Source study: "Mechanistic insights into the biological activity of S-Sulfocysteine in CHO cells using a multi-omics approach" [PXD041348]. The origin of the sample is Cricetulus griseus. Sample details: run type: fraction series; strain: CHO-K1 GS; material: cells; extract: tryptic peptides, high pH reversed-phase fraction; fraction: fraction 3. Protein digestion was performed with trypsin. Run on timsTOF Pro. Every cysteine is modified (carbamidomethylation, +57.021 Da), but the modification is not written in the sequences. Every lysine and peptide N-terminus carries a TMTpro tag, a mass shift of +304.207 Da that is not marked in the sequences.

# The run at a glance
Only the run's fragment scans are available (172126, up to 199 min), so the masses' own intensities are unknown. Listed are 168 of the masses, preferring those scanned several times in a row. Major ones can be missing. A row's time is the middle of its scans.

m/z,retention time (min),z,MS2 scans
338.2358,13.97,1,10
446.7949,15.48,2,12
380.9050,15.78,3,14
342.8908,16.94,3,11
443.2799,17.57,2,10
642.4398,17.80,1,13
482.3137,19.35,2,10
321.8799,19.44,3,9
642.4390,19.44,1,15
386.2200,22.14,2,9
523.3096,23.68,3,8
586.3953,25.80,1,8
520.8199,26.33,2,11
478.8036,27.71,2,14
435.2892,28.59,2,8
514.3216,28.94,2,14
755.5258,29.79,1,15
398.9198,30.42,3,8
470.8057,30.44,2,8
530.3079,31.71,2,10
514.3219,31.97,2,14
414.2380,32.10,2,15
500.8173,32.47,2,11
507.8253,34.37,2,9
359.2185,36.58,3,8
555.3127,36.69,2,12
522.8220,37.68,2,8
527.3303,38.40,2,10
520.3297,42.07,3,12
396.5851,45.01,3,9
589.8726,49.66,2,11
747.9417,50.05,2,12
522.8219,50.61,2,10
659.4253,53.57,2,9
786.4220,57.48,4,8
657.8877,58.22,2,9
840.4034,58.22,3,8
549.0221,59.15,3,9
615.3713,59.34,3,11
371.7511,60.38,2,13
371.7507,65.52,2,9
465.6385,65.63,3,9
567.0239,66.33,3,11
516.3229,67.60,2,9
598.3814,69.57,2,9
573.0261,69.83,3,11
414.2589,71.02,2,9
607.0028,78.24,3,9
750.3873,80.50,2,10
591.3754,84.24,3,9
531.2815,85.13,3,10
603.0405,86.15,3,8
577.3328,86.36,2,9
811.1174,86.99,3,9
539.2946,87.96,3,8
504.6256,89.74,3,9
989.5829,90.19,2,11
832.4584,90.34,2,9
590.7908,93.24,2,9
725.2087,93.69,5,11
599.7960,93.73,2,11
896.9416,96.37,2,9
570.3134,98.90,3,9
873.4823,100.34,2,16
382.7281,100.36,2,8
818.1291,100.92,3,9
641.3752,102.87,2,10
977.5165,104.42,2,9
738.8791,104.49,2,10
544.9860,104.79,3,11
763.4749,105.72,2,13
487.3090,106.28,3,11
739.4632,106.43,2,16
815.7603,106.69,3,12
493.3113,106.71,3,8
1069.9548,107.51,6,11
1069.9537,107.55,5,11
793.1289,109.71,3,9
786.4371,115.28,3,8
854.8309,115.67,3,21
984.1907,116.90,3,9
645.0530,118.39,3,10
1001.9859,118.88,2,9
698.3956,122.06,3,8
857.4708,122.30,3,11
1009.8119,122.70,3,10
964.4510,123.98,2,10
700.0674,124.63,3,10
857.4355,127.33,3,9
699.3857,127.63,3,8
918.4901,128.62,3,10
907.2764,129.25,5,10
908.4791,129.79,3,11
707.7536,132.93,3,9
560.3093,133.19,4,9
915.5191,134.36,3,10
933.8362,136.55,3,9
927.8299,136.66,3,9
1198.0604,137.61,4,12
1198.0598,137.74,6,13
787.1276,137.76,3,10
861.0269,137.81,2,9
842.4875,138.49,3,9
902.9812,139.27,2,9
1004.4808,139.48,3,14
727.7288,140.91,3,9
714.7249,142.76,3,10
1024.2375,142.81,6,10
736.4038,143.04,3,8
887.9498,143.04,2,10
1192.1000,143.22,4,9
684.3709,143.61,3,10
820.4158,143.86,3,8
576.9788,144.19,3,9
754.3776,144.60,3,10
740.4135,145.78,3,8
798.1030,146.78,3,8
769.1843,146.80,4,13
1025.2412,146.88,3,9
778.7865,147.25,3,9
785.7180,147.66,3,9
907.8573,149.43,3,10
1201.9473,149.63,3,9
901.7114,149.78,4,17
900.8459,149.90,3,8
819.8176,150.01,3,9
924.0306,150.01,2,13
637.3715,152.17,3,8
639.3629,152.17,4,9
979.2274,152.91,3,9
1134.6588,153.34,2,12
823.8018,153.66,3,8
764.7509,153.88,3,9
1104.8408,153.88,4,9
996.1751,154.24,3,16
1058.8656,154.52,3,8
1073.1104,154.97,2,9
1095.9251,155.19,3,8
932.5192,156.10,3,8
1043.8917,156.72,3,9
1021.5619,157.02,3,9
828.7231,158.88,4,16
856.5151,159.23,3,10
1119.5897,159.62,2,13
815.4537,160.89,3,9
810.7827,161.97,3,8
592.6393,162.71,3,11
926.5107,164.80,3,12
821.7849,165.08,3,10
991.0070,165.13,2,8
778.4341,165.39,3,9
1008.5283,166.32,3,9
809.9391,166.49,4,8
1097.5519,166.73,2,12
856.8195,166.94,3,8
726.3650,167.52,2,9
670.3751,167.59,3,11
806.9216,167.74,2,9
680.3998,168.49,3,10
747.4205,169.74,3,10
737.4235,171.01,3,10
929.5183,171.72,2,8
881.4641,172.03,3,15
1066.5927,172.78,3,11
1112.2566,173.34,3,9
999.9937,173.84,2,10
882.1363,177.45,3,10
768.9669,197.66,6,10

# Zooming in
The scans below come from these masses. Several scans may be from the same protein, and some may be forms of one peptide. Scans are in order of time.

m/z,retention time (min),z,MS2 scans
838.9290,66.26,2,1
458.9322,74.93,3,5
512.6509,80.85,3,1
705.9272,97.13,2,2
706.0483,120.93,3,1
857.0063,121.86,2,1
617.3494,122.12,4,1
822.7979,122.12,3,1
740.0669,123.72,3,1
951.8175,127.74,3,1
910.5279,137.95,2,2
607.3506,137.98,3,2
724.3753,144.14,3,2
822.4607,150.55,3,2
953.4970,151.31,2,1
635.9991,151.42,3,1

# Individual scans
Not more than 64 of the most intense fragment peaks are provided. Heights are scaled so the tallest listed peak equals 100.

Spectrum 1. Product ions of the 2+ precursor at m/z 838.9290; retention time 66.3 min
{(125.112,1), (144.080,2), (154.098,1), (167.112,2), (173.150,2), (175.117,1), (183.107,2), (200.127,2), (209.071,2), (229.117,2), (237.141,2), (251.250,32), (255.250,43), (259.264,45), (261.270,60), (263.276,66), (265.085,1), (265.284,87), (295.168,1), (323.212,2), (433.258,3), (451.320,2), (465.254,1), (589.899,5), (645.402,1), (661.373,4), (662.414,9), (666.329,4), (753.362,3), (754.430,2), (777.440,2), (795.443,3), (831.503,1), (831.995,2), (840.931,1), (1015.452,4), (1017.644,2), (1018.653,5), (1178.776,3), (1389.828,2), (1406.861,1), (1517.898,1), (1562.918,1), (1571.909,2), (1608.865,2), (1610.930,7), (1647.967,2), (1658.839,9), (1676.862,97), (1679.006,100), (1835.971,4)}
Peak assignments: 451.320 y1, 465.254 b1, 645.402 y4-NH3, 662.414 y4, 666.329 b3, 753.362 b4, 777.440 y5, 1015.452 b6, 1676.862 precursor
Peptide matches:
1) CSNSFDGPGK (medium, 80%)
Protein: Matrix metalloproteinase-19 (Mmp19, G3HRK9), if the peptide is right

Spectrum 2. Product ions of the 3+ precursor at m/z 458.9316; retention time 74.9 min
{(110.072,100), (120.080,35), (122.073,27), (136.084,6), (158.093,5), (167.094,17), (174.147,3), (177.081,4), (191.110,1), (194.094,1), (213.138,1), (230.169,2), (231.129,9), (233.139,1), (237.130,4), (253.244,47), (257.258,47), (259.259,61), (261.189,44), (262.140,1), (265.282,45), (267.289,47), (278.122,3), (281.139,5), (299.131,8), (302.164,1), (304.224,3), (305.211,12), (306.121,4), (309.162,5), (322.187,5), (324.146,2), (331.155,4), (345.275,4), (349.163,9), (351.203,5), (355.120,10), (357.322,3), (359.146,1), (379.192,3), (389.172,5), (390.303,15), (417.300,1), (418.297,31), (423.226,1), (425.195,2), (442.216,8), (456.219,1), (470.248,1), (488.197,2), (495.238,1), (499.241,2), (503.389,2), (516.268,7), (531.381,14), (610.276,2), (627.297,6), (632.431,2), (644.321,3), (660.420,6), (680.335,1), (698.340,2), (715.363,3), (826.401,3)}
Peak assignments: 110.072 imm H, 120.080 imm F, 158.093 y1-NH3, 305.211 cleaved tag, 322.187 y2, 390.303 a1, 418.297 b1, 442.216 y3-NH3, 470.248 y8-H2O^2, 499.241 y4-NH3, 503.389 a2, 516.268 y4, 531.381 b2, 627.297 y5-NH3, 632.431 a3, 644.321 y5, 660.420 b3, 698.340 y6-NH3, 715.363 y6, 826.401 y7-H2O
Peptide matches:
1) LLEAQGHFR (high, 99%)
Protein: Spectrin alpha chain, non-erythrocytic 1 (Sptan1, A0A8C2LTX8)

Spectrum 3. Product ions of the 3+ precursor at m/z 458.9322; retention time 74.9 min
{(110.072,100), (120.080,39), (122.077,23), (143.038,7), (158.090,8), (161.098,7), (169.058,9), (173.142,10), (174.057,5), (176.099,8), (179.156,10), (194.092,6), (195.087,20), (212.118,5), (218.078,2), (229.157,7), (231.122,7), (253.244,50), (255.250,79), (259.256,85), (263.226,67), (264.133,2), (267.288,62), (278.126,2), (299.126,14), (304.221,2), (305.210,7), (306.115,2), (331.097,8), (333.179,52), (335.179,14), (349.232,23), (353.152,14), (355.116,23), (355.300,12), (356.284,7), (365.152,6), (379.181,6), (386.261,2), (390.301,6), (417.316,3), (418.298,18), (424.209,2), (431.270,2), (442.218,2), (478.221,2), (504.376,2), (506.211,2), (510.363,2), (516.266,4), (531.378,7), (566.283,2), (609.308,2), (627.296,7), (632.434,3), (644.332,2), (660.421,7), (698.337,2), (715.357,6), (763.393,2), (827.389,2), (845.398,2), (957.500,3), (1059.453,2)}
The same precursor as scan 2 and at about the same time. Shared peaks include that scan's b1, b2, b3, y4, y5 and y6.
Peak assignments: 110.072 imm H, 120.080 imm F, 158.090 y1-NH3, 390.301 a1, 418.298 b1, 442.218 y3-NH3, 516.266 y4, 531.378 b2, 627.296 y5-NH3, 632.434 a3, 644.332 y5, 660.421 b3, 698.337 y6-NH3, 715.357 y6, 827.389 y7-NH3, 957.500 y8
Peptide matches:
1) LLEAQGHFR (high, 99%)
Protein: Spectrin alpha chain, non-erythrocytic 1 (Sptan1, A0A8C2LTX8)

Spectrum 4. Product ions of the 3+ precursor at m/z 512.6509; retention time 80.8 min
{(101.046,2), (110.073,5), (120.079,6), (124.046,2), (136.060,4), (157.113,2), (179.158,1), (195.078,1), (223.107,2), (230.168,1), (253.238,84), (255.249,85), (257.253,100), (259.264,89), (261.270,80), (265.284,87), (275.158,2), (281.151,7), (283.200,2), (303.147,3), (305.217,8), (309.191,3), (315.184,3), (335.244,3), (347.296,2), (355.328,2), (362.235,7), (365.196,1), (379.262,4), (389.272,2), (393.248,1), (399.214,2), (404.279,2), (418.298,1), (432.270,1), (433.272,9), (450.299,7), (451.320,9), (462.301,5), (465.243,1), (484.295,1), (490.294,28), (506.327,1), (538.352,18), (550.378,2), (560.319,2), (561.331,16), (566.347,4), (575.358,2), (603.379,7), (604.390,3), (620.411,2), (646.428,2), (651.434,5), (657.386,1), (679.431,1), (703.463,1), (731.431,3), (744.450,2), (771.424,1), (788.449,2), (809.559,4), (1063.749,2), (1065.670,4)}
Peak assignments: 362.235 b1, 451.320 y1, 462.301 a2, 490.294 b2, 538.352 y2, 603.379 b3, 651.434 y3, 731.431 b4, 771.424 b5-NH3, 788.449 b5
Peptide matches:
1) GQLQGPISK (fairly high, 90%)
Protein: Acylphosphatase (A0A8C2QMP2)

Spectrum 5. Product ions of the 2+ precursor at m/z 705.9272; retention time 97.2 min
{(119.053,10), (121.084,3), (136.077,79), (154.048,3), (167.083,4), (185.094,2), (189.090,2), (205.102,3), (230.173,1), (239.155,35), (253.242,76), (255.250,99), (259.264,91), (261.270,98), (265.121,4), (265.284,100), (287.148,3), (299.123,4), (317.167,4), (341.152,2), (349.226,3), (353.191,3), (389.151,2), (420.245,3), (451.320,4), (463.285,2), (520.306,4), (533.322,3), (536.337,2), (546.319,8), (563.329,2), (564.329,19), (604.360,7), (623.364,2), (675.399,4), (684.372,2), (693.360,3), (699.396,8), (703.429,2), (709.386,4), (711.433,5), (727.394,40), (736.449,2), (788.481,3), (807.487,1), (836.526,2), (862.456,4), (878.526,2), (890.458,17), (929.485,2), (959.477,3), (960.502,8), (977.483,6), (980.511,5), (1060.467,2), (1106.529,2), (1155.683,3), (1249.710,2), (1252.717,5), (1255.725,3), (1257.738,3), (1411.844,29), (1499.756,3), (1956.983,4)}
Peak assignments: 420.245 b1, 451.320 y1, 533.322 b2, 604.360 b3, 623.364 y3, 675.399 b4, 736.449 y4, 788.481 b5, 807.487 y5, 878.526 y6
Peptide matches:
1) DLAALGDK (fairly high, 90%)
Protein: Spectrin alpha chain, non-erythrocytic 1 (Sptan1, A0A8C2LTX8)

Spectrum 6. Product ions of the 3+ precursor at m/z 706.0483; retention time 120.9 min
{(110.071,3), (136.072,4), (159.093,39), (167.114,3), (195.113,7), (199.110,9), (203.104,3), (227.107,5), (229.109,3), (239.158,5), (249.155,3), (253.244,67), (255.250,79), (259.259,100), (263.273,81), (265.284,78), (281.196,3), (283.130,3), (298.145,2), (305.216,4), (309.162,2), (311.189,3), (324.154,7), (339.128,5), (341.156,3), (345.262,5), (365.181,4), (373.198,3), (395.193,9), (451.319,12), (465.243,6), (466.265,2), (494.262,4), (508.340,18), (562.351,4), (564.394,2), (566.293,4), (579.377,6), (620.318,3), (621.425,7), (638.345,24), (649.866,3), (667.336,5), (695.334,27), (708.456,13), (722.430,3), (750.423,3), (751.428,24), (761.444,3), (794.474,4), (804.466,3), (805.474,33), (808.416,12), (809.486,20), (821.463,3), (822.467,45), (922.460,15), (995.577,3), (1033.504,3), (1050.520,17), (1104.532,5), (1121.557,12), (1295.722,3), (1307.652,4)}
Peak assignments: 159.093 imm W, 305.216 cleaved tag, 451.319 y1, 465.243 b1, 508.340 y2, 566.293 b2, 621.425 y3, 667.336 a3, 695.334 b3, 708.456 y4, 808.416 b4, 922.460 b5, 995.577 y6, 1050.520 b6, 1104.532 b7-NH3, 1121.557 b7
Peptide matches:
1) CTELNQAWTSLGK (high, 99%)
Protein: Spectrin alpha chain, non-erythrocytic 1 (Sptan1, A0A8C2LTX8)

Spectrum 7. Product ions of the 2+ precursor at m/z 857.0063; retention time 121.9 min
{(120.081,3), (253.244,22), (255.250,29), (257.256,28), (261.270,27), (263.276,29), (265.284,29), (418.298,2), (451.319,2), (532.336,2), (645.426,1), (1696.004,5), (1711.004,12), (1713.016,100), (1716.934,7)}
Peak assignments: 120.081 imm F, 418.298 b1, 451.319 y1, 532.336 b2, 645.426 b3, 1713.016 precursor
Peptide matches:
1) LNLGGGGEFIK (fairly high, 90%)
Protein: Protein YIPF (Yipf4, A0A8C2QI82)

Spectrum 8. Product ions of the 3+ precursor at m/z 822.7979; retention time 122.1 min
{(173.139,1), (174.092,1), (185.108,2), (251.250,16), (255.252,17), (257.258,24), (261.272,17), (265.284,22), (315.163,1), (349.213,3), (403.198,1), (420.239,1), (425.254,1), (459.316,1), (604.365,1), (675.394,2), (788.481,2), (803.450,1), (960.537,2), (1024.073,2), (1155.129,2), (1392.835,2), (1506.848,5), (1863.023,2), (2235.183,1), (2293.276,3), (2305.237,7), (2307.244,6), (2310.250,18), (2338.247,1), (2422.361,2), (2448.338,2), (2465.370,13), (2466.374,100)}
Compared with scan 5, the neutral mass is about 1055.53 Da heavier. Recurring here: scan 5's b1, b3, b4 and b5. Shifted by that mass: scan 5's y1 to 1506.848 (y11 here), y5 to 1863.023 (y15 here).
Peak assignments: 420.239 b1, 604.365 b3, 675.394 b4, 788.481 b5, 960.537 b7, 1024.073 y17^2, 1392.835 b8, 1506.848 y11, 1863.023 y15, 2466.374 precursor
Peptide matches:
1) DLAALGDKVNSLGETAQR (fairly high, 90%)
Protein: Spectrin alpha chain, non-erythrocytic 1 (Sptan1, A0A8C2LTX8)

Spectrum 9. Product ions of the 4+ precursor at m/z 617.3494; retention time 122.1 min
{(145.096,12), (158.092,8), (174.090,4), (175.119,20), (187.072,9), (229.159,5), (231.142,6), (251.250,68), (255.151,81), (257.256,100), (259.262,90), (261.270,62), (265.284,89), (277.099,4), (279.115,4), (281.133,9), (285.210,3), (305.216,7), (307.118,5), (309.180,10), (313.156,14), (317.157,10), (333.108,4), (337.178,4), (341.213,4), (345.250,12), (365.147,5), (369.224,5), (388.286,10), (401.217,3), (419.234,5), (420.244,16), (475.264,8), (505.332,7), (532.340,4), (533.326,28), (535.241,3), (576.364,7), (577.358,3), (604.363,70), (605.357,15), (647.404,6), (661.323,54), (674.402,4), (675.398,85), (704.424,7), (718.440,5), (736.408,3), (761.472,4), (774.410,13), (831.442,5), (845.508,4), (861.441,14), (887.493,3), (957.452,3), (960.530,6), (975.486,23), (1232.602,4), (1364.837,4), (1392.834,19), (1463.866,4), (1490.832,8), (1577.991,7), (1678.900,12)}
Same neutral mass as scan 8, at another charge and at about the same time. Recurring here: scan 8's b1, b3, b4, b7 and b8.
Peak assignments: 158.092 y1-NH3, 175.119 y1, 305.216 cleaved tag, 420.244 b1, 475.264 y4, 505.332 a2, 533.326 b2, 576.364 a3, 604.363 b3, 605.357 int GDK, 647.404 a4, 661.323 y6, 675.398 b4, 704.424 int GDKV, 718.440 int LGDK, 774.410 y7, 831.442 y13-NH3^2, 845.508 b6, 861.441 y8, 887.493 y14-H2O^2, 960.530 b7, 975.486 y9, 1364.837 a8, 1392.834 b8, 1678.900 y13
Peptide matches:
1) DLAALGDKVNSLGETAQR (high, 99%)
Protein: Spectrin alpha chain, non-erythrocytic 1 (Sptan1, A0A8C2LTX8)

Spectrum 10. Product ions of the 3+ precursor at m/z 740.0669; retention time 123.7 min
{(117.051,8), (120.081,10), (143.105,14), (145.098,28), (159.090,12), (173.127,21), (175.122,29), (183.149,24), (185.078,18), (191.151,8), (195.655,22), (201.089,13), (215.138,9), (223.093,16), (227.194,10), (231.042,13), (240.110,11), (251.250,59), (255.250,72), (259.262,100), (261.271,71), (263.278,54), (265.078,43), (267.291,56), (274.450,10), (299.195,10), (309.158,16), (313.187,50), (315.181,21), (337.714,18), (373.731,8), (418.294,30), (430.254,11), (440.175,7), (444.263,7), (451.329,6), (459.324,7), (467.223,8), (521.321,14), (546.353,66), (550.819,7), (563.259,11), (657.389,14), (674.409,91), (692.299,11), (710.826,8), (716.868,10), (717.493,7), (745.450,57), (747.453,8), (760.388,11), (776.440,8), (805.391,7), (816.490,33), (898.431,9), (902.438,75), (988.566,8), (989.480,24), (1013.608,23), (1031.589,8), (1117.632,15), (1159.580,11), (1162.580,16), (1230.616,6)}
Peak assignments: 175.122 y1, 418.294 b1, 546.353 b2, 563.259 y4, 657.389 b3-NH3, 674.409 b3, 692.299 y5, 745.450 b4, 805.391 y6, 816.490 b5, 902.438 y7, 988.566 b7, 989.480 y8, 1159.580 y10, 1230.616 y11
Peptide matches:
1) IQQAAATAGLSPIELCDR (high, 99%)
Protein: Methionine--tRNA ligase, mitochondrial (Mars2, G3HL10)

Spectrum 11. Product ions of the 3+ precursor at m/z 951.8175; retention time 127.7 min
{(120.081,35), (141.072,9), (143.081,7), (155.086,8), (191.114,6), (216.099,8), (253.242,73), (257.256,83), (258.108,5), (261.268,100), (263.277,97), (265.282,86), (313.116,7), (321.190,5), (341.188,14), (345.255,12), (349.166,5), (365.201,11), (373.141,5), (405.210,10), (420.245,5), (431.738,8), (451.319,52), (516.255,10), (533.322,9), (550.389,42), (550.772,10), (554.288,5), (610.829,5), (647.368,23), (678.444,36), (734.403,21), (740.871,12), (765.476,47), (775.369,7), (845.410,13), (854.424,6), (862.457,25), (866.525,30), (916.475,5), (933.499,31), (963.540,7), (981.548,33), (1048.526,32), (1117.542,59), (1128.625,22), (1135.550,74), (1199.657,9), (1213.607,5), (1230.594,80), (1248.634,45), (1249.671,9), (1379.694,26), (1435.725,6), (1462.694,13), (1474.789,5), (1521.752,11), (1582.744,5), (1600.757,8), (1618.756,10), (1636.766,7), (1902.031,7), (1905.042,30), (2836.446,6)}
Peak assignments: 120.081 imm F, 216.099 int SQ, 420.245 b1, 451.319 y1, 533.322 b2, 550.389 y2, 647.368 b3, 678.444 y3, 734.403 b4, 765.476 y4, 862.457 b5, 866.525 y5, 916.475 b6-NH3, 933.499 b6, 963.540 y6-H2O, 981.548 y6, 1048.526 b7, 1117.542 b8-H2O, 1128.625 y7, 1135.550 b8, 1199.657 y8, 1248.634 b9, 1379.694 b10, 1462.694 b11-H2O, 1474.789 y11, 1636.766 b13-H2O
Peptide matches:
1) DLNSQADSLMTSSAFDTSQVK (high, 99%)
Protein: Spectrin alpha chain, non-erythrocytic 1 (Sptan1, A0A8C2LTX8)

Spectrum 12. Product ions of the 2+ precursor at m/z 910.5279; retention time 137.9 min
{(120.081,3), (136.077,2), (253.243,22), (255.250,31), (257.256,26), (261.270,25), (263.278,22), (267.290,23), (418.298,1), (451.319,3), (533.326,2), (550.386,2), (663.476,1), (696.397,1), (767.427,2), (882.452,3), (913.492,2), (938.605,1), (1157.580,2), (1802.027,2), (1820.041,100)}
Peak assignments: 120.081 imm F, 136.077 imm Y, 418.298 b1, 451.319 y1, 533.326 b2, 550.386 y2, 663.476 y3, 696.397 b3, 767.427 b4, 882.452 b5, 938.605 y5, 1157.580 b7, 1820.041 precursor
Peptide matches:
1) LDYADFQIVK (fairly high, 90%)
Protein: Acylphosphatase (A0A8C2QMP2)

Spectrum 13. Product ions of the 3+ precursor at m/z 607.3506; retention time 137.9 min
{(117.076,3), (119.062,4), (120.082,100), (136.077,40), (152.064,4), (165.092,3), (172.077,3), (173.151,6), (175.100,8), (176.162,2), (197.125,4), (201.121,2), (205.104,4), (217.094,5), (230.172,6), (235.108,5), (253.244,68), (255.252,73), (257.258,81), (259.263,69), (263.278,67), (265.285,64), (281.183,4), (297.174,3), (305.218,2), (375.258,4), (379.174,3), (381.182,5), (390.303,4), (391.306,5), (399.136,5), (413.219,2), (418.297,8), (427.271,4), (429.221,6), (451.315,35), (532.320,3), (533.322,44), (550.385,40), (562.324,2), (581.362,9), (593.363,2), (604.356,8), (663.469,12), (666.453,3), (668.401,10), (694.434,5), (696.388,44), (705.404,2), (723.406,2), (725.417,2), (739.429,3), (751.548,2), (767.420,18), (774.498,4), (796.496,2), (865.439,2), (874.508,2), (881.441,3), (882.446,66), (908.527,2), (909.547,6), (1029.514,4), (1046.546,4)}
The same neutral mass as scan 12, at another charge and at about the same time. The peaks in common include that scan's b1, b2, b3, b4, b5, y1, y2 and y3.
Peak assignments: 120.082 imm F, 136.077 imm Y, 235.108 int YA, 390.303 a1, 418.297 b1, 451.315 y1, 533.322 b2, 550.385 y2, 663.469 y3, 696.388 b3, 739.429 a4, 767.420 b4, 774.498 y4-NH3, 882.446 b5, 1029.514 b6
Peptide matches:
1) LDYADFQIVK (high, 99%)
Protein: Acylphosphatase (A0A8C2QMP2)

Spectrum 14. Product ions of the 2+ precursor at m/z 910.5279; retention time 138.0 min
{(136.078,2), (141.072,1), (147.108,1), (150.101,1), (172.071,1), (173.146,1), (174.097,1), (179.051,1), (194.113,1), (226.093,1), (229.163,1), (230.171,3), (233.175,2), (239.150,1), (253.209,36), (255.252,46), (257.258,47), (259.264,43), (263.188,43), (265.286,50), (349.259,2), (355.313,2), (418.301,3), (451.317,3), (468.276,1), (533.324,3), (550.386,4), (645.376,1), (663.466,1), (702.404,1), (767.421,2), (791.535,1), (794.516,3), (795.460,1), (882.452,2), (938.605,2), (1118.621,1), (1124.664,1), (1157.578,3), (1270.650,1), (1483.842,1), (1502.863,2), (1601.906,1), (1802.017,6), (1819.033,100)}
The same precursor as scan 12 and at about the same time. The peaks in common include scan 12's b2, b4, b5, b7, y1, y2, y3 and y5.
Peak assignments: 136.078 imm Y, 418.301 b1, 451.317 y1, 533.324 b2, 550.386 y2, 663.466 y3, 767.421 b4, 791.535 y4, 882.452 b5, 938.605 y5, 1124.664 y7, 1157.578 b7, 1270.650 b8
Peptide matches:
1) LDYADFQIVK (fairly high, 90%)
Protein: Acylphosphatase (A0A8C2QMP2)

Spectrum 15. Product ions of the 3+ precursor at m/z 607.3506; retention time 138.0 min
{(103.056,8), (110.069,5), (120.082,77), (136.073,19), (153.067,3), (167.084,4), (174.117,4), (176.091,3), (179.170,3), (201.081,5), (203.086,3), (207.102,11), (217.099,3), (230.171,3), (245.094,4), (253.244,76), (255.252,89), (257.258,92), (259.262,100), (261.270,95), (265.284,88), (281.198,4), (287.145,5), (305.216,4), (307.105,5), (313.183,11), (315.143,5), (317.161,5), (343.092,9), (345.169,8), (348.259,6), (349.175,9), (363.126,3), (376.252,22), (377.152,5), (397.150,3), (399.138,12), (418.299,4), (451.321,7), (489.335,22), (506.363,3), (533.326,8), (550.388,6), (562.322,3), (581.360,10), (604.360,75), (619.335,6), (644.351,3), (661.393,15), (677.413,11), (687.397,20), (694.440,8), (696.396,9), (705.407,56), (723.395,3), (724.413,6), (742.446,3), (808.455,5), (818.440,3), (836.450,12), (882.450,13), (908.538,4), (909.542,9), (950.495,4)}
Same precursor as scan 13 and at about the same time. Shared peaks include scan 13's b1, b2, b3, b5, y1 and y2.
Peak assignments: 120.082 imm F, 305.216 cleaved tag, 418.299 b1, 451.321 y1, 533.326 b2, 550.388 y2, 696.396 b3, 882.450 b5
Peptide matches:
1) LDYADFQIVK (fairly high, 90%)
Protein: Acylphosphatase (A0A8C2QMP2)

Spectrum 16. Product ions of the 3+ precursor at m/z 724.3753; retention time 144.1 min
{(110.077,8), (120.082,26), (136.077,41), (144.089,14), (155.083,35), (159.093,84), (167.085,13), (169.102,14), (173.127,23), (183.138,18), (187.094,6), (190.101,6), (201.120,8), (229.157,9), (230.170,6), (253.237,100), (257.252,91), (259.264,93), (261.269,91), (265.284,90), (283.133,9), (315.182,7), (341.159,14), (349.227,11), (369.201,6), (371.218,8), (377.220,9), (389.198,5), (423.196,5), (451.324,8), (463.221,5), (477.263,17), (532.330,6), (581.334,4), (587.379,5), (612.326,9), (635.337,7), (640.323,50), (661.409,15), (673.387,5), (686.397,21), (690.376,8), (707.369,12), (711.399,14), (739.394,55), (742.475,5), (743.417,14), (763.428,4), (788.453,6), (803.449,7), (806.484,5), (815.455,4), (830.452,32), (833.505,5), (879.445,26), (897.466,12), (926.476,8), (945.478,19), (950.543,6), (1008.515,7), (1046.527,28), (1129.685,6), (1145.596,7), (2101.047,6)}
Peak assignments: 120.082 imm F, 136.077 imm Y, 159.093 imm W, 477.263 b2, 612.326 a3, 640.323 b3, 686.397 y6, 711.399 a4, 739.394 b4, 743.417 y7, 830.452 y8, 945.478 y9, 1008.515 b6-H2O, 1046.527 y10, 1145.596 y11
Peptide matches:
1) GDYVWTVTDSGPGPLFR (high, 99%)
Protein: Matrix metalloproteinase-19 (Mmp19, G3HRK9)

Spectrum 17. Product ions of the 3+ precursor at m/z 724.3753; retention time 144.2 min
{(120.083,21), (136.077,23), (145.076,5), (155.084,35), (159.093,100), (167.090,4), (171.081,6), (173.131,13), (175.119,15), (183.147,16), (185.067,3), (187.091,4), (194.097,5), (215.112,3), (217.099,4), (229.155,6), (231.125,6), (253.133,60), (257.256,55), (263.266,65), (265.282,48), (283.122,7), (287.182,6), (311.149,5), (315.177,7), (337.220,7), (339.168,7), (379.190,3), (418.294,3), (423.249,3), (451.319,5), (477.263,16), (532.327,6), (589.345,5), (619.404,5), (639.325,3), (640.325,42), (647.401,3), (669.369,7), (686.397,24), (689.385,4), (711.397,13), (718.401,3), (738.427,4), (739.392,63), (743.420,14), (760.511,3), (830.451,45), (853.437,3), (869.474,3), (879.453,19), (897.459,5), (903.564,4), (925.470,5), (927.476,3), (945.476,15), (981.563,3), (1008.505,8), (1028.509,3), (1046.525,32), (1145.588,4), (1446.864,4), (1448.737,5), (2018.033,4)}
Same precursor as scan 16 and at about the same time. The peaks in common include scan 16's b3, b4, y6, y7, y8, y9, y10 and y11.
Peak assignments: 120.083 imm F, 136.077 imm Y, 159.093 imm W, 175.119 y1, 477.263 b2, 532.327 y4, 589.345 y5, 640.325 b3, 669.369 y6-NH3, 686.397 y6, 711.397 a4, 739.392 b4, 743.420 y7, 830.451 y8, 925.470 b5, 927.476 y9-H2O, 945.476 y9, 1008.505 b6-H2O, 1028.509 y10-H2O, 1046.525 y10, 1145.588 y11
Peptide matches:
1) GDYVWTVTDSGPGPLFR (high, 99%)
Protein: Matrix metalloproteinase-19 (Mmp19, G3HRK9)

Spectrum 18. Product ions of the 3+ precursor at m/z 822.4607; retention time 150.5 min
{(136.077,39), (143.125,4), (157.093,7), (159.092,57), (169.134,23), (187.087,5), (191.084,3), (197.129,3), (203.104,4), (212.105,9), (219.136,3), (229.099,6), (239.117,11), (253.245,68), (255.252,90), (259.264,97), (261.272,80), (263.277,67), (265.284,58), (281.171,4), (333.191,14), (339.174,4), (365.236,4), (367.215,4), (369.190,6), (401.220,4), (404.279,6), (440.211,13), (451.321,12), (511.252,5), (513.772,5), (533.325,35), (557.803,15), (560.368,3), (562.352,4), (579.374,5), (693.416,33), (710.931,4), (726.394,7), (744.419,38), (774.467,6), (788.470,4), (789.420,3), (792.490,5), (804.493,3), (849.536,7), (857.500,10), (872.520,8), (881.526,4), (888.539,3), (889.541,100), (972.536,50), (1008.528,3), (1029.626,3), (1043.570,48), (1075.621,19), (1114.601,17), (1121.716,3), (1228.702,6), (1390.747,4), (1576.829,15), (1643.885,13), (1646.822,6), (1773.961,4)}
Peak assignments: 136.077 imm Y, 159.092 imm W, 169.134 int PV-CO, 197.129 int PV, 404.279 b1, 440.211 int PNLD, 451.321 y1, 511.252 int PNLDA, 533.325 b2, 562.352 y2-NH3, 579.374 y2, 693.416 y3, 744.419 b4, 792.490 y4, 857.500 b5, 872.520 y5-NH3, 889.541 y5, 972.536 b6, 1043.570 b7, 1075.621 y6, 1114.601 b8, 1390.747 b10, 1576.829 b11
Peptide matches:
1) VEPNLDAALYWPVNQK (high, 99%)
Protein: Matrix metalloproteinase-19 (Mmp19, G3HRK9)

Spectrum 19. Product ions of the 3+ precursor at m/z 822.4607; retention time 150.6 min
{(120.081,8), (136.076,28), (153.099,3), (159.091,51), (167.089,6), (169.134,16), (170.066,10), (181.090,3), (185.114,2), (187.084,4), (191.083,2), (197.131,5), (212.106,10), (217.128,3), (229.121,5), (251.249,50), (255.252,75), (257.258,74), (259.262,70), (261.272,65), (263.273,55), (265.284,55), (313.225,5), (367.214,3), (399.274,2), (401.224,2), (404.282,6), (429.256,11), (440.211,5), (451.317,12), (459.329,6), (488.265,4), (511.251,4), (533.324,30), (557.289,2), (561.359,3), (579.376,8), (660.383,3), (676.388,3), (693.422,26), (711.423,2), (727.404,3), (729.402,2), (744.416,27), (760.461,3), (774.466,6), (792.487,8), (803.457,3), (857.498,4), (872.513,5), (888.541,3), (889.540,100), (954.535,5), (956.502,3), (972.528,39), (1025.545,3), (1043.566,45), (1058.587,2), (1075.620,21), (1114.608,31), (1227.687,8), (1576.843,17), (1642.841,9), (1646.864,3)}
The same precursor as scan 18 and at about the same time. Recurring here: scan 18's b8, b11, y1, y2, y3, y4, y5 and y6.
Peak assignments: 136.076 imm Y, 159.091 imm W, 404.282 b1, 440.211 int PNLD, 451.317 y1, 511.251 int PNLDA, 533.324 b2, 579.376 y2, 676.388 y8^2, 693.422 y3, 744.416 b4, 792.487 y4, 857.498 b5, 872.513 y5-NH3, 889.540 y5, 972.528 b6, 1043.566 b7, 1058.587 y6-NH3, 1075.620 y6, 1114.608 b8, 1227.687 b9, 1576.843 b11
Peptide matches:
1) VEPNLDAALYWPVNQK (high, 99%)
Protein: Matrix metalloproteinase-19 (Mmp19, G3HRK9)

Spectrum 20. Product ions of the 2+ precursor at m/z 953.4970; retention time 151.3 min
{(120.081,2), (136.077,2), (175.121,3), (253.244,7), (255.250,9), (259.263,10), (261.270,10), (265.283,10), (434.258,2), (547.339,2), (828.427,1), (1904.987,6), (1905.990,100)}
Peak assignments: 120.081 imm F, 136.077 imm Y, 175.121 y1, 434.258 b1, 547.339 b2, 828.427 y6, 1905.990 precursor
Peptide matches:
1) ELPTAFDYIEFTR (fairly high, 90%)
Protein: Spectrin alpha chain, non-erythrocytic 1 (Sptan1, A0A8C2LTX8)

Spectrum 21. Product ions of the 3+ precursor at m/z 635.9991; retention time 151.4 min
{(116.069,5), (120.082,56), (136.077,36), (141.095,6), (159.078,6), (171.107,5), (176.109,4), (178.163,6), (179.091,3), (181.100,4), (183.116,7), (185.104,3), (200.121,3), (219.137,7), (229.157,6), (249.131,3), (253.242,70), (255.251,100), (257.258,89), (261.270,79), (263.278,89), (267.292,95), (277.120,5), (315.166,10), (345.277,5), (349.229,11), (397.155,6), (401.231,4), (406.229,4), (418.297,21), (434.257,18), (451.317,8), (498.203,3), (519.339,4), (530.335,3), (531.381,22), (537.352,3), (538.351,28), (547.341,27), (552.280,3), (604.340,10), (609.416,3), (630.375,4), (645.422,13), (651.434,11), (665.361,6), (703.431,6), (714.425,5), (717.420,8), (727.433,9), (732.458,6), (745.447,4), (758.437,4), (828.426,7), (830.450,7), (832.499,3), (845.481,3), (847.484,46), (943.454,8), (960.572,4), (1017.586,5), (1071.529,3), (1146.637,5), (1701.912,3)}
The same neutral mass as scan 20, in a different charge state and at about the same time. Recurring here: that scan's b1, b2 and y6.
Peak assignments: 120.082 imm F, 136.077 imm Y, 434.257 b1, 547.341 b2, 552.280 y4, 665.361 y5, 727.433 b4-H2O, 745.447 b4, 828.426 y6, 943.454 y7
Peptide matches:
1) ELPTAFDYIEFTR (high, 99%)
Protein: Spectrin alpha chain, non-erythrocytic 1 (Sptan1, A0A8C2LTX8)

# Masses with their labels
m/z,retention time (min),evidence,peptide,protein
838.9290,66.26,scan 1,CSNSFDGPGK (uncertain),"Mmp19, if the peptide is right"
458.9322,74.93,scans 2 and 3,LLEAQGHFR,Sptan1
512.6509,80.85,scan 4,GQLQGPISK,Acylphosphatase (A0A8C2QMP2)
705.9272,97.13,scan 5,DLAALGDK,Sptan1
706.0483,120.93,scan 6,CTELNQAWTSLGK,Sptan1
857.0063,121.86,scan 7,LNLGGGGEFIK,Yipf4
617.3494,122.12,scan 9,DLAALGDKVNSLGETAQR,Sptan1
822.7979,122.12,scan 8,DLAALGDKVNSLGETAQR,Sptan1
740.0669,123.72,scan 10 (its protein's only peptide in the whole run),IQQAAATAGLSPIELCDR,Mars2 (rests on one peptide)
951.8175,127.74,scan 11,DLNSQADSLMTSSAFDTSQVK,Sptan1
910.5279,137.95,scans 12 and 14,LDYADFQIVK,Acylphosphatase (A0A8C2QMP2)
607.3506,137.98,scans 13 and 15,LDYADFQIVK,Acylphosphatase (A0A8C2QMP2)
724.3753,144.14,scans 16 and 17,GDYVWTVTDSGPGPLFR,Mmp19
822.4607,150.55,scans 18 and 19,VEPNLDAALYWPVNQK,Mmp19
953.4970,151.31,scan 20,ELPTAFDYIEFTR,Sptan1
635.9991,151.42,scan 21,ELPTAFDYIEFTR,Sptan1

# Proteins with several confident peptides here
- Scans 2, 3, 5, 6, 8, 9, 11, 20 and 21: 6 peptides of Spectrin alpha chain, non-erythrocytic 1 (Sptan1, A0A8C2LTX8). These scans cover residues 1261-1278, 1294-1306, 1701-1721, 2064-2072 and 2461-2473 of its 2478 residues.
- Scans 4, 12, 13, 14 and 15: 2 peptides of Acylphosphatase (A0A8C2QMP2). These scans cover residues 99-107 and 139-148 of its 148 residues.
- Scans 16, 17, 18 and 19: 2 peptides of Matrix metalloproteinase-19 (Mmp19, G3HRK9). These scans cover residues 309-325 and 376-391 of its 525 residues. Scan 1 may belong here too.